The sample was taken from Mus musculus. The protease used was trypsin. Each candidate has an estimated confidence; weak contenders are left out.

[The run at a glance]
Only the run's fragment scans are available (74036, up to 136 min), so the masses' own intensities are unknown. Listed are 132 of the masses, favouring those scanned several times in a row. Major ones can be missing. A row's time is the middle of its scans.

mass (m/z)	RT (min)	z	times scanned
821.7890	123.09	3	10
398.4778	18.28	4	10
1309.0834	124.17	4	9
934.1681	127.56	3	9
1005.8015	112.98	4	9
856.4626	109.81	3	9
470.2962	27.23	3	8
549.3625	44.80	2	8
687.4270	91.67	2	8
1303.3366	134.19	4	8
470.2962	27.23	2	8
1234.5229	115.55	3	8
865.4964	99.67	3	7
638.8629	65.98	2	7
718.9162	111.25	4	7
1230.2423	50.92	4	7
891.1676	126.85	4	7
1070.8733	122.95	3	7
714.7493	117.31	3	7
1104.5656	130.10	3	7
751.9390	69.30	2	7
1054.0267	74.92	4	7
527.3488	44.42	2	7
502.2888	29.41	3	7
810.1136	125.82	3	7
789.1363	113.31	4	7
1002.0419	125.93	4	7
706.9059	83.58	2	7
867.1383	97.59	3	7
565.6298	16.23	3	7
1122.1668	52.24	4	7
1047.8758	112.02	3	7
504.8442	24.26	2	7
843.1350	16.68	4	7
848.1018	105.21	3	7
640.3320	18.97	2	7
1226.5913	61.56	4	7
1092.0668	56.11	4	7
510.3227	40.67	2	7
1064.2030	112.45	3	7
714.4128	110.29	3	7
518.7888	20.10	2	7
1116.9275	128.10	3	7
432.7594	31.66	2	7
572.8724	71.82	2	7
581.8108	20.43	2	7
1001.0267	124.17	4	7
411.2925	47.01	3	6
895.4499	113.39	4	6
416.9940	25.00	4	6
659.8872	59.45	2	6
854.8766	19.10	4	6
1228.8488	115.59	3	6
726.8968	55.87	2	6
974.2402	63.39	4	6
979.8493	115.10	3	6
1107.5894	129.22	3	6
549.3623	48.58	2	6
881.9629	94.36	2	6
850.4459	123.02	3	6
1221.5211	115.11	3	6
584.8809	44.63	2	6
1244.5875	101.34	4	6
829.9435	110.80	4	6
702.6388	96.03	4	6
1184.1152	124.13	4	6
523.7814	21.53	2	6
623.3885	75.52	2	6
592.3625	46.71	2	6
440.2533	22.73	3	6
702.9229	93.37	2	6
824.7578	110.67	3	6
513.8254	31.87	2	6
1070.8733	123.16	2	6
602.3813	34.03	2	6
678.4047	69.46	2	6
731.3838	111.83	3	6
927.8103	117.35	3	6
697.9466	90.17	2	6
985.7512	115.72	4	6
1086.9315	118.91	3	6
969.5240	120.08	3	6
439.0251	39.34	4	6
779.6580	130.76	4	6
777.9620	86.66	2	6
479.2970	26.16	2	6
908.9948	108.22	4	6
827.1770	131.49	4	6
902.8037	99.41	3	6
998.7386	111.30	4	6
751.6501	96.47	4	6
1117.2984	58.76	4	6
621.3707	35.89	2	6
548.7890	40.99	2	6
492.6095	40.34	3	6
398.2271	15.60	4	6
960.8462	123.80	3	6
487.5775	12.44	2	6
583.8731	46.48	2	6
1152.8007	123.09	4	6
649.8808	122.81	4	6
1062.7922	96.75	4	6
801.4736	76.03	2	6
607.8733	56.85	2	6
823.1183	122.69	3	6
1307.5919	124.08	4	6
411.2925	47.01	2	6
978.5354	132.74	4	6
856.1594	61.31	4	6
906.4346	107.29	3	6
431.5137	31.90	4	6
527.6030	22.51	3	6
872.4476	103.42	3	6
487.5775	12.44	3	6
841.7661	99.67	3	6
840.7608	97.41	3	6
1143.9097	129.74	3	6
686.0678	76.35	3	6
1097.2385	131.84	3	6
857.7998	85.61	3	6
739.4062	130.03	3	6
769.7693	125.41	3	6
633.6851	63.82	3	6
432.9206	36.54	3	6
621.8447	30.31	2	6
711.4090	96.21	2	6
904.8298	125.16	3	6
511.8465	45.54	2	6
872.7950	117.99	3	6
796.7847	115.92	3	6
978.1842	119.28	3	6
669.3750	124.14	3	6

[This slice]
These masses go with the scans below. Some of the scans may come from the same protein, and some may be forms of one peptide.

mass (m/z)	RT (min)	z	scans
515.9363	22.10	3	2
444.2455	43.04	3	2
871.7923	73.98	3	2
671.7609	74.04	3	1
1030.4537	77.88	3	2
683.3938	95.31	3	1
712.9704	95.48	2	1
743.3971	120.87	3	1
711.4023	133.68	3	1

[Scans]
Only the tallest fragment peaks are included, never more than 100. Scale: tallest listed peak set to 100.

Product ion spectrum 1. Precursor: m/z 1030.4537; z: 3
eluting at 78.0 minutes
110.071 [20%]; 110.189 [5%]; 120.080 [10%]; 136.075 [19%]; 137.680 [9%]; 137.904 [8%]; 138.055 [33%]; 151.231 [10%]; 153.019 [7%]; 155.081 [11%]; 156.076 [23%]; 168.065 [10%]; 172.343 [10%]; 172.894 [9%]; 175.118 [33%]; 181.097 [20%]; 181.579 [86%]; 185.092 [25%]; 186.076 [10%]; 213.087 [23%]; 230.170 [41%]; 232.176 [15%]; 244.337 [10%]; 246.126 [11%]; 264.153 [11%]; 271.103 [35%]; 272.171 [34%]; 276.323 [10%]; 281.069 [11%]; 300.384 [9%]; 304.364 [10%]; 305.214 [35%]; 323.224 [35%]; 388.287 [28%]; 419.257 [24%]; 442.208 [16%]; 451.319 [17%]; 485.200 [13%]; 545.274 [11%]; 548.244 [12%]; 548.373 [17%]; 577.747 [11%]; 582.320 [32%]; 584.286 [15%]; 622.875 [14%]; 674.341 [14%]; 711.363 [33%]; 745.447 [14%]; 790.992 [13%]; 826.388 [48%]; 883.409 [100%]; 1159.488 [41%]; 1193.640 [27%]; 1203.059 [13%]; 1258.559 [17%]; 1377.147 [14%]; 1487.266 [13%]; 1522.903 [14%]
Assignment: (+304.21)-NYEDGM(+15.99)EVETTPTVAGQFEDADVDH, fairly high, 90%
From: Methylosome subunit pICln (Clns1a, Q61189)
Assigned peaks: 156.076 -> y(1), 271.103 -> y(2), 485.200 -> y(4), 419.257 -> b(1), 582.320 -> b(2), 711.363 -> b(3), 826.388 -> b(4), 883.409 -> b(5), 1159.488 -> b(7), 1258.559 -> b(8), 110.071 -> imm(H), 120.080 -> imm(F), 136.075 -> imm(Y), 305.214 -> intact tag

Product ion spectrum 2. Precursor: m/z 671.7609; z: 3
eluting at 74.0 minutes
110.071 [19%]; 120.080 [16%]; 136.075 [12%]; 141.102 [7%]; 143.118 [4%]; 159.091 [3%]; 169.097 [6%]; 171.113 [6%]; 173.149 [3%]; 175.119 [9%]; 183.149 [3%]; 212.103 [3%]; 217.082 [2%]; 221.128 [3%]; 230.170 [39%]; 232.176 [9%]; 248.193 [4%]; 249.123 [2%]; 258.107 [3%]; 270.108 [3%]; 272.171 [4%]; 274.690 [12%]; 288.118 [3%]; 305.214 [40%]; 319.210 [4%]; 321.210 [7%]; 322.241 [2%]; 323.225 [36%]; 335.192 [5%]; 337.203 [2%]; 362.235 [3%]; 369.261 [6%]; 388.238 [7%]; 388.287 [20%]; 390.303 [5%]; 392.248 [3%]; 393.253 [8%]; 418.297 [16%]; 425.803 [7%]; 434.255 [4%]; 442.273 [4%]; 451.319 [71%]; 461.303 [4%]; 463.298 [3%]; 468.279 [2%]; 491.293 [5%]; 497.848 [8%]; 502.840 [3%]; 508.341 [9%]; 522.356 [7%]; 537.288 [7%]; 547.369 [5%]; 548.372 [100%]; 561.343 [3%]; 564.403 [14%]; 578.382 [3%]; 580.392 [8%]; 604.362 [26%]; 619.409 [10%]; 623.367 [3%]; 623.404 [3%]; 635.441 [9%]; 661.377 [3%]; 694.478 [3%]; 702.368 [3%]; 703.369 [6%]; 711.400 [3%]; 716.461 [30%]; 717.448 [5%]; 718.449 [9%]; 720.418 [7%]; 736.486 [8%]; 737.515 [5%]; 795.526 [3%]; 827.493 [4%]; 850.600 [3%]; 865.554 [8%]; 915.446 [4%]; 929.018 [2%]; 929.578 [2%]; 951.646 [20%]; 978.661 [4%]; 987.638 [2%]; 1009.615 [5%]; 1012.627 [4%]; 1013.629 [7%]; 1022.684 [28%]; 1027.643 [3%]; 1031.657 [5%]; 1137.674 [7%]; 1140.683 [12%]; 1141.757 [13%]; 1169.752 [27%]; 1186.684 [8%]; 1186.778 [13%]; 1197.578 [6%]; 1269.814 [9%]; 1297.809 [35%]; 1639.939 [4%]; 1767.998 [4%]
Assignment: (+304.21)-K(+304.21)LTAFQPAPK(+304.21), high, 99%
From: Pyrroline-5-carboxylate reductase 1, mitochondrial (Pycr1, Q922W5)
Assigned peaks: 451.319 -> y(1), 548.372 -> y(2), 274.690 -> y(2)^2+, 619.409 -> y(3), 716.461 -> y(4), 737.515 -> b(1), 369.261 -> b(1)^2+, 850.600 -> b(2), 425.803 -> b(2)^2+, 951.646 -> b(3), 1022.684 -> b(4), 1169.752 -> b(5), 1297.809 -> b(6), 827.493 -> y(5)-17, 502.840 -> b(4)-18^2+, 1141.757 -> a(5), 1269.814 -> a(6), 120.080 -> imm(F), 305.214 -> intact tag

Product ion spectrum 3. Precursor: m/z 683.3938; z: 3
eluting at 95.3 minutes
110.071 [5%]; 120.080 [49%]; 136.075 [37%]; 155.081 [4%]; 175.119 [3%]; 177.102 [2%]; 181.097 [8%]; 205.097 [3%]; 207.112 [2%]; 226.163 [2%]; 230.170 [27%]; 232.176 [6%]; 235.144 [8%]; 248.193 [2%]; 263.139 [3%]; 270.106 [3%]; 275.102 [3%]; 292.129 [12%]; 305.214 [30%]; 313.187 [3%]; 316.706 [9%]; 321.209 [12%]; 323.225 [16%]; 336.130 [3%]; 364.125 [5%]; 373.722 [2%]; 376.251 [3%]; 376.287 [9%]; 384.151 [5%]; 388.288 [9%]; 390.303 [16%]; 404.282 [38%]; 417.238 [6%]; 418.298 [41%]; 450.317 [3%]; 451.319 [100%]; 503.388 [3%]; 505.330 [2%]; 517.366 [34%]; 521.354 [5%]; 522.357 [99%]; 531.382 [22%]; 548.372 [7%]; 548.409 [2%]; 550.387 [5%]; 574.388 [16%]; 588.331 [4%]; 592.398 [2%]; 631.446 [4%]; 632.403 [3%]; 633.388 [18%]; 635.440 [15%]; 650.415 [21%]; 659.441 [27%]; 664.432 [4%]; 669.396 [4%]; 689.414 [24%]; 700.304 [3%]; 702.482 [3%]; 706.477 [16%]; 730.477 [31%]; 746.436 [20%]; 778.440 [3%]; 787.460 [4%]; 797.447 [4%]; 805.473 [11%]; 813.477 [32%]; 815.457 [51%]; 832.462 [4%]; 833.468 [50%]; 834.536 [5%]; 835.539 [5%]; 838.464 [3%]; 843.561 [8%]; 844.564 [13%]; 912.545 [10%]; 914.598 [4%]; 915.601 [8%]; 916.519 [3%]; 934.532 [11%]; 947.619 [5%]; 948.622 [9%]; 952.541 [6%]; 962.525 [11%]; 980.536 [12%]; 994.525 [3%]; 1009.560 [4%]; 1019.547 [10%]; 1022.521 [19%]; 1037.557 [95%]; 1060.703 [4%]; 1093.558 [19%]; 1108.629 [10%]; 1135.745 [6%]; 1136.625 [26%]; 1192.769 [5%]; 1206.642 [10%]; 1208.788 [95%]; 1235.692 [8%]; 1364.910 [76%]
Assignment: (+304.21)-VIGN(+0.98)GSFGVVYQAK(+304.21), high, 99%
From: Glycogen synthase kinase-3 beta (Gsk3b, Q9WV60)
Assigned peaks: 451.319 -> y(1), 226.163 -> y(1)^2+, 522.357 -> y(2), 650.415 -> y(3), 813.477 -> y(4), 912.545 -> y(5), 404.282 -> b(1), 517.366 -> b(2), 574.388 -> b(3), 689.414 -> b(4), 746.436 -> b(5), 833.468 -> b(6), 980.536 -> b(7), 1037.557 -> b(8), 1136.625 -> b(9), 1235.692 -> b(10), 505.330 -> y(2)-17, 632.403 -> y(3)-18, 633.388 -> y(3)-17, 815.457 -> b(6)-18, 962.525 -> b(7)-18, 1019.547 -> b(8)-18, 376.287 -> a(1), 805.473 -> a(6), 952.541 -> a(7), 1009.560 -> a(8), 1108.629 -> a(9), 177.102 -> int. FG-28, 205.097 -> int. FG, 235.144 -> int. VY-28, 263.139 -> int. VY, 292.129 -> int. YQ, 120.080 -> imm(F), 136.075 -> imm(Y), 305.214 -> intact tag

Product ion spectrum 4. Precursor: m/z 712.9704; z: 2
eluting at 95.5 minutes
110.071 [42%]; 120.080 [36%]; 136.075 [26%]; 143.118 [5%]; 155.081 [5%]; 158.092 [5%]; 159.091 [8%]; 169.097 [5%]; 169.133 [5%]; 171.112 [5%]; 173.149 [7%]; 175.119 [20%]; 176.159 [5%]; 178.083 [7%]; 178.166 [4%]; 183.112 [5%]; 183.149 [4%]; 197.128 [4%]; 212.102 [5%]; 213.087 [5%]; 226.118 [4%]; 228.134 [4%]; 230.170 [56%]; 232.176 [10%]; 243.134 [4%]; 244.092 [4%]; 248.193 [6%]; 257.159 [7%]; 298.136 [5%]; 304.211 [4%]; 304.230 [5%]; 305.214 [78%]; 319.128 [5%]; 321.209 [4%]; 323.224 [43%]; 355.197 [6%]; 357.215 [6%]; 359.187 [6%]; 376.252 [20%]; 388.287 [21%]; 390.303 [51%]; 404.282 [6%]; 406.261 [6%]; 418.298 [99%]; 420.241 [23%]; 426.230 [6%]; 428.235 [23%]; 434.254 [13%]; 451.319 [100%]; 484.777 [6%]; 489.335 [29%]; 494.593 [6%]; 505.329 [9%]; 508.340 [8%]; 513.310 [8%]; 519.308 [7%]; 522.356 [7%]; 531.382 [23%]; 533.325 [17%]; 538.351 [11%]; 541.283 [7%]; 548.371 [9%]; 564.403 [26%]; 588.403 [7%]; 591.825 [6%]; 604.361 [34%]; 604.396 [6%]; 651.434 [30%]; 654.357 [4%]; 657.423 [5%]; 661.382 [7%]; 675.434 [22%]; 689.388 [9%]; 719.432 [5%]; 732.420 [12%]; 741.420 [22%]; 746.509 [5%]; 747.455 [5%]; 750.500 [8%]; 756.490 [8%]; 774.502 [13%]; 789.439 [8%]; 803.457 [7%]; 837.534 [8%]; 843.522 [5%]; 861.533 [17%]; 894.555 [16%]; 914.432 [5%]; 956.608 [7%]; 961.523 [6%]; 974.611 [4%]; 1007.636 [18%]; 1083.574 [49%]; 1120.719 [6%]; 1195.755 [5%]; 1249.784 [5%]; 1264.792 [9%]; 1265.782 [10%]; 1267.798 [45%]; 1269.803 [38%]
Assignment: (+304.21)-ILGSVSLK(+304.21), high, 99%
From: Peroxisomal biogenesis factor 3 (Pex3, Q9QXY9)
Assigned peaks: 451.319 -> y(1), 564.403 -> y(2), 651.434 -> y(3), 750.500 -> y(4), 837.534 -> y(5), 894.555 -> y(6), 1007.636 -> y(7), 418.298 -> b(1), 531.382 -> b(2), 588.403 -> b(3), 675.434 -> b(4), 774.502 -> b(5), 861.533 -> b(6), 974.611 -> b(7), 657.423 -> b(4)-18, 756.490 -> b(5)-18, 843.522 -> b(6)-18, 956.608 -> b(7)-18, 390.303 -> a(1), 746.509 -> a(5), 305.214 -> intact tag

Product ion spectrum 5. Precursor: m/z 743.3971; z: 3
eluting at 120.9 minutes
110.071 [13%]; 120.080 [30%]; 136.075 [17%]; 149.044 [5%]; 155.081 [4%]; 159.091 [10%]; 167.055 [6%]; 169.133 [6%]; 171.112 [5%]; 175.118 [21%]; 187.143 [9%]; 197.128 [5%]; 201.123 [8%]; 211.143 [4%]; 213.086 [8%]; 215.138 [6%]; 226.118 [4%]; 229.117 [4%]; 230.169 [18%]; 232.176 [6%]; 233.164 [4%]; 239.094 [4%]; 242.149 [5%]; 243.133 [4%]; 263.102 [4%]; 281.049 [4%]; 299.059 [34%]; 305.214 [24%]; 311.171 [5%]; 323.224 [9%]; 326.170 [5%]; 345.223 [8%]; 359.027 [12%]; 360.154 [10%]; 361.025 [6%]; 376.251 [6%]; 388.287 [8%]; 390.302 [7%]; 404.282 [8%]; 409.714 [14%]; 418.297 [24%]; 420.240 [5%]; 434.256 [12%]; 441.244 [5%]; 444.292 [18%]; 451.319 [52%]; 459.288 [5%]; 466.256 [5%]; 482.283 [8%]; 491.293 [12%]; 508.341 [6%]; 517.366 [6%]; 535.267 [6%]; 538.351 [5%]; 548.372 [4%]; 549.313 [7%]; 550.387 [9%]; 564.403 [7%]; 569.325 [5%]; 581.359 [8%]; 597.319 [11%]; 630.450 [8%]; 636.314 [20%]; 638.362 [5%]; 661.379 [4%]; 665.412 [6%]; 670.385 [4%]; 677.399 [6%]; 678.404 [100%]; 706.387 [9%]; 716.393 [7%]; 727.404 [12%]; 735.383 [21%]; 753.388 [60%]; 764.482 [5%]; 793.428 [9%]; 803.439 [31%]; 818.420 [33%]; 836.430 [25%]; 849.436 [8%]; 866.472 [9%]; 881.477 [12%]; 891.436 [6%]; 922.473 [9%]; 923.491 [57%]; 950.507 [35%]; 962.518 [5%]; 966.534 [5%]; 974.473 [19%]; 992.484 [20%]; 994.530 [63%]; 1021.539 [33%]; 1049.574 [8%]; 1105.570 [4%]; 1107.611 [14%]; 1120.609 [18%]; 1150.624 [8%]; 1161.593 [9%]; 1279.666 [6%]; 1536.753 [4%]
Assignment: (+304.21)-DDTVTIETVFPFDVAVR, high, 99%
From: Trafficking protein particle complex subunit 11 (Trappc11, B2RXC1)
Assigned peaks: 175.118 -> y(1), 345.223 -> y(3), 444.292 -> y(4), 706.387 -> y(6), 803.439 -> y(7), 950.507 -> y(8), 1049.574 -> y(9), 1150.624 -> y(10), 1279.666 -> y(11), 420.240 -> b(1), 535.267 -> b(2), 636.314 -> b(3), 735.383 -> b(4), 836.430 -> b(5), 818.420 -> b(5)-18, 1161.593 -> b(8)-18, 360.154 -> int. PFD, 120.080 -> imm(F), 305.214 -> intact tag

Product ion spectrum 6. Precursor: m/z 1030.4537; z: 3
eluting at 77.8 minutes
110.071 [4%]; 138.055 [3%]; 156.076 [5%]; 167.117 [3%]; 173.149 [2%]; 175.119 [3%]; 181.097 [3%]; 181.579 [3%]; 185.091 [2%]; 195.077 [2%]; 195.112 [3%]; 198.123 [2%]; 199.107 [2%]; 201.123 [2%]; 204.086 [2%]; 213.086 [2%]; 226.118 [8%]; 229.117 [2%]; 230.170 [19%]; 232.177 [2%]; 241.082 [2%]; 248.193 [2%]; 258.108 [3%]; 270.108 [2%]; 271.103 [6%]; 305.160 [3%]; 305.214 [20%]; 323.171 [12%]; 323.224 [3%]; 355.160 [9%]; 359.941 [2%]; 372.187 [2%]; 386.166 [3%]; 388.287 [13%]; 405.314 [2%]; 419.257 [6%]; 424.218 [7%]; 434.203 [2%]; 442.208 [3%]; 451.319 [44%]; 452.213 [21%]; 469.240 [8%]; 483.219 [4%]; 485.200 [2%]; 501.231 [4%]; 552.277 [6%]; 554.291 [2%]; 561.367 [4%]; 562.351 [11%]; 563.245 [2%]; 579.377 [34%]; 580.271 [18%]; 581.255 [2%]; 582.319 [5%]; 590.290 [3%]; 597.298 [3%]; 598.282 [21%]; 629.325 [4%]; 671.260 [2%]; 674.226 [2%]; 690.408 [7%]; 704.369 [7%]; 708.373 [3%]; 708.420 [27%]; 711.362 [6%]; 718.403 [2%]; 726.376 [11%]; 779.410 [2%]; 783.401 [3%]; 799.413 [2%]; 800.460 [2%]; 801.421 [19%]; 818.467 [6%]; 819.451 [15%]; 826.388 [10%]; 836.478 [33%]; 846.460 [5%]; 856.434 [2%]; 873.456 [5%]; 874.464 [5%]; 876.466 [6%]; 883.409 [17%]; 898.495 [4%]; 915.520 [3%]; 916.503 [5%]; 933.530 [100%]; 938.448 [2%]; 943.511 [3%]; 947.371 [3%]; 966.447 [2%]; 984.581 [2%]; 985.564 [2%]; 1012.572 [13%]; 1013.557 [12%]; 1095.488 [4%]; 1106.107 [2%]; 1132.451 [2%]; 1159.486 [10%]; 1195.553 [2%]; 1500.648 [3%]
The same precursor as scan 1 and at about the same time. The peaks in common include scan 1's b(2), b(3), b(4), b(5), b(7), y(1), y(2) and y(4).
Assignment: (+304.21)-NYEDGM(+15.99)EVETTPTVAGQFEDADVDH, fairly high, 90%
From: Methylosome subunit pICln (Clns1a, Q61189)
Assigned peaks: 156.076 -> y(1), 271.103 -> y(2), 485.200 -> y(4), 671.260 -> y(6), 947.371 -> y(8), 1132.451 -> y(10), 1500.648 -> y(14), 419.257 -> b(1), 582.319 -> b(2), 711.362 -> b(3), 826.388 -> b(4), 883.409 -> b(5), 1159.486 -> b(7), 966.447 -> b(6)-64, 1095.488 -> b(7)-64, 110.071 -> imm(H), 305.214 -> intact tag

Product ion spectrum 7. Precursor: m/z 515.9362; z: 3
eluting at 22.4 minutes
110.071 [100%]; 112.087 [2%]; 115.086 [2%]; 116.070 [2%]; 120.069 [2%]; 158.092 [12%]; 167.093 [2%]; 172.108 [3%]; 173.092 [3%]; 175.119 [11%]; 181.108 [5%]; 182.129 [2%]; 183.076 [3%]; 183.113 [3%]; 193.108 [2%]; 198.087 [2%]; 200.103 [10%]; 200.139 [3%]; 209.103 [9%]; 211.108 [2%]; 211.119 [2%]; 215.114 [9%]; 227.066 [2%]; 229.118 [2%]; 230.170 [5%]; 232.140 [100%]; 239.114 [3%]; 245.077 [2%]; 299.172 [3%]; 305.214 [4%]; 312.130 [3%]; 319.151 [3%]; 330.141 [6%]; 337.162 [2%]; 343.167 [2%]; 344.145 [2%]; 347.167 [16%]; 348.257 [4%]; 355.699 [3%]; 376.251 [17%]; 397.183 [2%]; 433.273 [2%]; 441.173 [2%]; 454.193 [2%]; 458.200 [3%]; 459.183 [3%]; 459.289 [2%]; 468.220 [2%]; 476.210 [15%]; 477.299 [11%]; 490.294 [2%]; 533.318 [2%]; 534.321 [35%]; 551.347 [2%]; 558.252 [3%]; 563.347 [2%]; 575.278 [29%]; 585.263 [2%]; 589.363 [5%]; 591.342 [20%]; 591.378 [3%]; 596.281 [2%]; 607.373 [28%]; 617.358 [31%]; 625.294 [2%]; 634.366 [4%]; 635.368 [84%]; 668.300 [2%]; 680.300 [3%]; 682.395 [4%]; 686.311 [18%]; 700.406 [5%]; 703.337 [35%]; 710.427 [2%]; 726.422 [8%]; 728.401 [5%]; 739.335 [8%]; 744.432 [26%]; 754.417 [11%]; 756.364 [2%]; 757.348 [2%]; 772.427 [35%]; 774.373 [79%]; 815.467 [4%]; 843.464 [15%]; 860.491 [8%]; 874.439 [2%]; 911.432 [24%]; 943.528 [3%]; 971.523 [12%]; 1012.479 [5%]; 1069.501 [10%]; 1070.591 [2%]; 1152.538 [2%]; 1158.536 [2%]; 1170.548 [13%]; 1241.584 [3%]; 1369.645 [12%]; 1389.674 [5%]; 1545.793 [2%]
Assignment: (+304.21)-ATGTHAQVEDGR, high, 99%
From: Pyrroline-5-carboxylate reductase 1, mitochondrial (Pycr1, Q922W5)
Assigned peaks: 175.119 -> y(1), 232.140 -> y(2), 347.167 -> y(3), 476.210 -> y(4), 575.278 -> y(5), 703.337 -> y(6), 774.373 -> y(7), 911.432 -> y(8), 1012.479 -> y(9), 1069.501 -> y(10), 1170.548 -> y(11), 376.251 -> b(1), 477.299 -> b(2), 534.321 -> b(3), 635.368 -> b(4), 772.427 -> b(5), 843.464 -> b(6), 971.523 -> b(7), 1070.591 -> b(8), 158.092 -> y(1)-17, 215.114 -> y(2)-17, 330.141 -> y(3)-17, 458.200 -> y(4)-18, 459.183 -> y(4)-17, 558.252 -> y(5)-17, 686.311 -> y(6)-17, 343.167 -> y(6)-18^2+, 756.364 -> y(7)-18, 757.348 -> y(7)-17, 1152.538 -> y(11)-18, 459.289 -> b(2)-18, 617.358 -> b(4)-18, 754.417 -> b(5)-18, 348.257 -> a(1), 607.373 -> a(4), 744.432 -> a(5), 815.467 -> a(6), 943.528 -> a(7), 1545.793 -> p, 172.108 -> int. AQ-28, 181.108 -> int. HA-28, 200.103 -> int. AQ, 209.103 -> int. HA, 211.108 -> int. VE-18, 211.119 -> int. TH-28, 227.066 -> int. ED-18, 229.118 -> int. VE, 239.114 -> int. TH, 245.077 -> int. ED, 299.172 -> int. AQV, 337.162 -> int. HAQ, 344.145 -> int. VED, 397.183 -> int. TGTH, 110.071 -> imm(H), 112.087 -> imm(R-17), 305.214 -> intact tag

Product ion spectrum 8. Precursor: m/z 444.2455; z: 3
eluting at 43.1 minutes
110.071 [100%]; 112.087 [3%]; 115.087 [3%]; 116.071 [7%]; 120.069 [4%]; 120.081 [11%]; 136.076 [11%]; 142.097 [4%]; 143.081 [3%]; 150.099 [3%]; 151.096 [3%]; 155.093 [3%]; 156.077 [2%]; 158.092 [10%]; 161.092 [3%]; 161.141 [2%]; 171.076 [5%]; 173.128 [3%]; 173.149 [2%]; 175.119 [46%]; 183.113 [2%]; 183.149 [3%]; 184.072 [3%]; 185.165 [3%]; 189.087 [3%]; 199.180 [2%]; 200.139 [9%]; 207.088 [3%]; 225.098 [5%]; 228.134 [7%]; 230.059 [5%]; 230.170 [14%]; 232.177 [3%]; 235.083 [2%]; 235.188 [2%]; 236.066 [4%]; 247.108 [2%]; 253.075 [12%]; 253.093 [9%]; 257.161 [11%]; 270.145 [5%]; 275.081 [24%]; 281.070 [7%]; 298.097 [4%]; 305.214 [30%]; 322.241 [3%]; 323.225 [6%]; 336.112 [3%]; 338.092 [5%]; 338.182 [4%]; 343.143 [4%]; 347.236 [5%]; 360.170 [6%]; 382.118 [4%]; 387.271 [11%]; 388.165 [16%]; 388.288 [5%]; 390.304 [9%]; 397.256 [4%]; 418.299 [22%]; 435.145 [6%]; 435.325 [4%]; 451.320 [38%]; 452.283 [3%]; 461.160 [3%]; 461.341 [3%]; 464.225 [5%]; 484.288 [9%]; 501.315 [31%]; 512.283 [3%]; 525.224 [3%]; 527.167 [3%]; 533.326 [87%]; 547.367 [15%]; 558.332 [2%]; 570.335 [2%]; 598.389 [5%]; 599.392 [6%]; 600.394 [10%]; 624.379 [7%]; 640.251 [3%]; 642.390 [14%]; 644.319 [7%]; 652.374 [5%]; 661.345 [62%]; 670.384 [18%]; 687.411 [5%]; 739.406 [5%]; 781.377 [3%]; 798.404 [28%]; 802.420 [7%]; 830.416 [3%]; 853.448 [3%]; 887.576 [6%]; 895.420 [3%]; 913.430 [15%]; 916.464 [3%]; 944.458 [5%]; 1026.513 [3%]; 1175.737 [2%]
Assignment: (+304.21)-LDHC(+57.02)NIVR, high, 99%
From: Glycogen synthase kinase-3 beta (Gsk3b, Q9WV60) (or a close relative)
Assigned peaks: 175.119 -> y(1), 387.271 -> y(3), 501.315 -> y(4), 661.345 -> y(5), 798.404 -> y(6), 913.430 -> y(7), 418.299 -> b(1), 533.326 -> b(2), 670.384 -> b(3), 830.416 -> b(4), 944.458 -> b(5), 158.092 -> y(1)-17, 257.161 -> y(2)-17, 484.288 -> y(4)-17, 644.319 -> y(5)-17, 781.377 -> y(6)-17, 895.420 -> y(7)-18, 652.374 -> b(3)-18, 390.304 -> a(1), 642.390 -> a(3), 802.420 -> a(4), 916.464 -> a(5), 200.139 -> int. NI-28, 225.098 -> int. DH-28, 228.134 -> int. NI, 253.093 -> int. DH, 275.081 -> int. C(+57.02)N, 298.097 -> int. HC(+57.02), 388.165 -> int. C(+57.02)NI, 525.224 -> int. HC(+57.02)NI, 527.167 -> int. DHC(+57.02)N, 110.071 -> imm(H), 112.087 -> imm(R-17), 305.214 -> intact tag

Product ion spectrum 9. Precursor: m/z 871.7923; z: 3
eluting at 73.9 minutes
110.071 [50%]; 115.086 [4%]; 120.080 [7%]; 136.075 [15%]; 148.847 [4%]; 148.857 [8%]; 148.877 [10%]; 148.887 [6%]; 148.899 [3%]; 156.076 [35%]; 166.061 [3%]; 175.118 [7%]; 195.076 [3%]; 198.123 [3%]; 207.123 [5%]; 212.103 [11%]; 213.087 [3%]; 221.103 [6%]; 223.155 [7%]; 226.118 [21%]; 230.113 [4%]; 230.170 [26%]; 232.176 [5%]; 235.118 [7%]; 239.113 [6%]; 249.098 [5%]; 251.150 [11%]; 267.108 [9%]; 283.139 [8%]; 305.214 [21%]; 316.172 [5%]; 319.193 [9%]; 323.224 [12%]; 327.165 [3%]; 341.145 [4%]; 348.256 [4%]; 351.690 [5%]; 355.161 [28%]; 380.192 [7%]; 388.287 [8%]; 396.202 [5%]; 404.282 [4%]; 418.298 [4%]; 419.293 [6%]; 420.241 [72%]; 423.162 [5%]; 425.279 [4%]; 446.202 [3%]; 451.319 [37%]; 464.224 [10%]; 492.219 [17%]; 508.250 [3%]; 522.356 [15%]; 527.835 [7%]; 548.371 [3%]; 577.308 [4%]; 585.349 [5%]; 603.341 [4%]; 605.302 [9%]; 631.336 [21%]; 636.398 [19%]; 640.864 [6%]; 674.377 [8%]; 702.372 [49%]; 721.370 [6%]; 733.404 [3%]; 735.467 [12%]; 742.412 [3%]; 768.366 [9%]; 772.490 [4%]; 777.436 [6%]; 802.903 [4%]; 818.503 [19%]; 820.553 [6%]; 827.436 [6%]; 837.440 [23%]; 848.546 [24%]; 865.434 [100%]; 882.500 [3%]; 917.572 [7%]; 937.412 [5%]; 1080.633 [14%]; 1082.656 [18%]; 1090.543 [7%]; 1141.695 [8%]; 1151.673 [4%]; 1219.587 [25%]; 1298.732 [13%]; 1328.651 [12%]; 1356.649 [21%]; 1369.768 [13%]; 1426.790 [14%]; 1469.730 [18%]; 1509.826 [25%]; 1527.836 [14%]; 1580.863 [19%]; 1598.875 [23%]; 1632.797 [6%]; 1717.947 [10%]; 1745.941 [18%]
Assignment: (+304.21)-DPNAYPQEHLYVM(+15.99)VNAK(+304.21), high, 99%
From: Methylosome subunit pICln (Clns1a, Q61189)
Assigned peaks: 451.319 -> y(1), 522.356 -> y(2), 636.398 -> y(3), 735.467 -> y(4), 882.500 -> y(5), 420.241 -> b(1), 631.336 -> b(3), 702.372 -> b(4), 865.434 -> b(5), 1090.543 -> b(7), 1219.587 -> b(8), 1356.649 -> b(9), 1469.730 -> b(10), 1632.797 -> b(11), 818.503 -> y(5)-64, 917.572 -> y(6)-64, 1080.633 -> y(7)-64, 603.341 -> a(3), 674.377 -> a(4), 837.440 -> a(5), 1328.651 -> a(9), 283.139 -> int. PNA, 355.161 -> int. PQE, 380.192 -> int. EHL, 446.202 -> int. PNAY, 492.219 -> int. PQEH, 508.250 -> int. QEHL, 605.302 -> int. PQEHL, 768.366 -> int. PQEHLY, 110.071 -> imm(H), 136.075 -> imm(Y), 305.214 -> intact tag

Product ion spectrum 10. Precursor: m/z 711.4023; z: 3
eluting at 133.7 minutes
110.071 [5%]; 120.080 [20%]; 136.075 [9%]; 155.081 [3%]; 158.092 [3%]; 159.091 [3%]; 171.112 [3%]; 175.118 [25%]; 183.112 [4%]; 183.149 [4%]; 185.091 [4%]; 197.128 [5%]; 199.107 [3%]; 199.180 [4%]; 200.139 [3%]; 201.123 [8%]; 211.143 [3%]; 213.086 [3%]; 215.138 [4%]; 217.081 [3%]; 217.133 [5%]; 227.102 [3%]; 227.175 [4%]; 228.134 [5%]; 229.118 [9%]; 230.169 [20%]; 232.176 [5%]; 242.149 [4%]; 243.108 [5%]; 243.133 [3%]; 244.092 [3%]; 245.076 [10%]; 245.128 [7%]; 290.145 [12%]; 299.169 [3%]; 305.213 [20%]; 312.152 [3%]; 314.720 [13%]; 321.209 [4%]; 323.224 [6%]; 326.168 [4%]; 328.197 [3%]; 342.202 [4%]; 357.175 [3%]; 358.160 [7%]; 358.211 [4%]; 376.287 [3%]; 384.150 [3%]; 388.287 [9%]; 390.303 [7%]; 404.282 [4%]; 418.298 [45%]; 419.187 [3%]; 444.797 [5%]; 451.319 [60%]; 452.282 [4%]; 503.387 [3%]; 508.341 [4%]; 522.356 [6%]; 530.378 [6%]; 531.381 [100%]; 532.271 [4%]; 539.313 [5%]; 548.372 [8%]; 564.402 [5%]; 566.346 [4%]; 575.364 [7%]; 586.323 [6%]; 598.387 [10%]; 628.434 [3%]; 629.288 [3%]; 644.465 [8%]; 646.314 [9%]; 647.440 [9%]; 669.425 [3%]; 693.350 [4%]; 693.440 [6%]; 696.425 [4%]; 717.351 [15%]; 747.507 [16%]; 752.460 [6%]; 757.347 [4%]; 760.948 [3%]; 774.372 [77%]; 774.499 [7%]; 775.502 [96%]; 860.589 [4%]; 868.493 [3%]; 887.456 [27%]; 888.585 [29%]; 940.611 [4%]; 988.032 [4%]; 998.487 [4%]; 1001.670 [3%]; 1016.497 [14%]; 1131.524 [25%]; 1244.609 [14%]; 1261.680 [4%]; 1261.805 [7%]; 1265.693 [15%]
Assignment: (+304.21)-IIPFILDEIGANIEDR, high, 99%
From: Pyrroline-5-carboxylate reductase 1, mitochondrial (Pycr1, Q922W5)
Assigned peaks: 175.118 -> y(1), 290.145 -> y(2), 419.187 -> y(3), 532.271 -> y(4), 646.314 -> y(5), 717.351 -> y(6), 774.372 -> y(7), 887.456 -> y(8), 1016.497 -> y(9), 1131.524 -> y(10), 1244.609 -> y(11), 418.298 -> b(1), 531.381 -> b(2), 628.434 -> b(3), 775.502 -> b(4), 888.585 -> b(5), 1001.670 -> b(6), 158.092 -> y(1)-17, 629.288 -> y(5)-17, 757.347 -> y(7)-17, 998.487 -> y(9)-18, 390.303 -> a(1), 503.387 -> a(2), 747.507 -> a(4), 860.589 -> a(5), 171.112 -> int. IG, 183.149 -> int. IP-28, 199.180 -> int. IL-28, 200.139 -> int. NI-28, 201.123 -> int. LD-28, 211.143 -> int. IP, 215.138 -> int. EI-28, 217.081 -> int. DE-28, 217.133 -> int. PF-28, 227.175 -> int. IL, 228.134 -> int. NI, 229.118 -> int. LD, 242.149 -> int. IGA, 243.108 -> int. GAN, 243.133 -> int. EI, 245.076 -> int. DE, 245.128 -> int. PF, 299.169 -> int. ANI, 342.202 -> int. ILD, 357.175 -> int. NIE, 358.160 -> int. LDE, 358.211 -> int. IPF, 586.323 -> int. PFILD, 120.080 -> imm(F), 305.213 -> intact tag

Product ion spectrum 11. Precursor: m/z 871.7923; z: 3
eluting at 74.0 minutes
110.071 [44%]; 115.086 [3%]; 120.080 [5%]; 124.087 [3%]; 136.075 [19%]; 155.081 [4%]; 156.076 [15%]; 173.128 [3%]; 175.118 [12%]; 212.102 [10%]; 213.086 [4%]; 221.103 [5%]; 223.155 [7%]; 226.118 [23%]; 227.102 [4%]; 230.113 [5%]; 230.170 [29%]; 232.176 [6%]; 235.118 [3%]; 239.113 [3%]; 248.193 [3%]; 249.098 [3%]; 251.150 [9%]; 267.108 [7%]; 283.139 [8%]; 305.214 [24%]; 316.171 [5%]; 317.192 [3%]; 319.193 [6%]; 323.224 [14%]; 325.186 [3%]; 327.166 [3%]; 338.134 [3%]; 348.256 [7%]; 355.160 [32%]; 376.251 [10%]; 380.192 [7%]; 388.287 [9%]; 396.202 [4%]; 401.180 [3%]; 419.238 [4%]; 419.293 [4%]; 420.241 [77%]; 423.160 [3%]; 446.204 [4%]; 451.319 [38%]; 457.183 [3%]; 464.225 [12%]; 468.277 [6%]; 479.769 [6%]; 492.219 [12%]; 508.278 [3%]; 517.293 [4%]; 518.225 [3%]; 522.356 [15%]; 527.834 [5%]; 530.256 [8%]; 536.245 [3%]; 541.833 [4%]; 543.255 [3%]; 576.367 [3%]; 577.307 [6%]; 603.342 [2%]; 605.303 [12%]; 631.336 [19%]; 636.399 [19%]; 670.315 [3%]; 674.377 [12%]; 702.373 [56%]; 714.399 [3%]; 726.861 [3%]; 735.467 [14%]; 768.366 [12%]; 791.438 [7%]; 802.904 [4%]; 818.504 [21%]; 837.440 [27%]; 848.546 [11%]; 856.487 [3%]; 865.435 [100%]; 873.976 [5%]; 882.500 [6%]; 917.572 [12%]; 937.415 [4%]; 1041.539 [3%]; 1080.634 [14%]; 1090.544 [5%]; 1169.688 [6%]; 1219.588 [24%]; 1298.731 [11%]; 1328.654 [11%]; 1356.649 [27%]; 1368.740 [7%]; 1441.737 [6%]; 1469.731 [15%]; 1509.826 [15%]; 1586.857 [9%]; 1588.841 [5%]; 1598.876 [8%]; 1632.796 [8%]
Same precursor as scan 9 and at about the same time. The peaks in common include scan 9's b(9), b(10), b(11), y(1), y(2), y(3), y(4) and y(5).
Assignment: (+304.21)-DPNAYPQEHLYVM(+15.99)VNAK(+304.21), high, 99%
From: Methylosome subunit pICln (Clns1a, Q61189)
Assigned peaks: 451.319 -> y(1), 522.356 -> y(2), 636.399 -> y(3), 735.467 -> y(4), 882.500 -> y(5), 420.241 -> b(1), 517.293 -> b(2), 631.336 -> b(3), 702.373 -> b(4), 865.435 -> b(5), 1090.544 -> b(7), 1219.588 -> b(8), 1356.649 -> b(9), 1469.731 -> b(10), 1632.796 -> b(11), 818.504 -> y(5)-64, 917.572 -> y(6)-64, 1080.634 -> y(7)-64, 670.315 -> b(9)-17^2+, 726.861 -> b(10)-17^2+, 603.342 -> a(3), 674.377 -> a(4), 837.440 -> a(5), 1328.654 -> a(9), 1441.737 -> a(10), 212.102 -> int. PN, 223.155 -> int. HL-28, 226.118 -> int. PQ, 239.113 -> int. EH-28, 249.098 -> int. EH-18, 251.150 -> int. HL, 267.108 -> int. EH, 283.139 -> int. PNA, 355.160 -> int. PQE, 380.192 -> int. EHL, 446.204 -> int. PNAY, 492.219 -> int. PQEH, 518.225 -> int. YPQE, 543.255 -> int. EHLY, 605.303 -> int. PQEHL, 768.366 -> int. PQEHLY, 110.071 -> imm(H), 136.075 -> imm(Y), 305.214 -> intact tag

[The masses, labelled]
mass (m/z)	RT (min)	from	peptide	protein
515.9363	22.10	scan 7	(+304.21)-ATGTHAQVEDGR	Pycr1
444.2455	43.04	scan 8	(+304.21)-LDHC(+57.02)NIVR	Gsk3b (or a close relative)
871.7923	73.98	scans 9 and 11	(+304.21)-DPNAYPQEHLYVM(+15.99)VNAK(+304.21)	Clns1a
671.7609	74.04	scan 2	(+304.21)-K(+304.21)LTAFQPAPK(+304.21)	Pycr1
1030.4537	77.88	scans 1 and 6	(+304.21)-NYEDGM(+15.99)EVETTPTVAGQFEDADVDH	Clns1a
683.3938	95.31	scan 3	(+304.21)-VIGN(+0.98)GSFGVVYQAK(+304.21)	Gsk3b
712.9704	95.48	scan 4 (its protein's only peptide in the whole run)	(+304.21)-ILGSVSLK(+304.21)	Pex3 (rests on one peptide)
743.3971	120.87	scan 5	(+304.21)-DDTVTIETVFPFDVAVR	Trappc11
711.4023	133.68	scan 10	(+304.21)-IIPFILDEIGANIEDR	Pycr1

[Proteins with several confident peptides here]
- Scans 1, 6, 9 and 11: 2 peptides of Methylosome subunit pICln (Clns1a, Q61189). These scans cover residues 69-85 and 212-236 of its 236 residues.
- Scans 2, 7 and 10: 3 peptides of Pyrroline-5-carboxylate reductase 1, mitochondrial (Pycr1, Q922W5). These scans cover residues 74-89, 107-116 and 136-147 of its 309 residues.
- Scans 3 and 8: 2 peptides of Glycogen synthase kinase-3 beta (Gsk3b, Q9WV60). These scans cover residues 61-74 and 104-111 of its 420 residues. 1 of the peptides could also come from a close relative.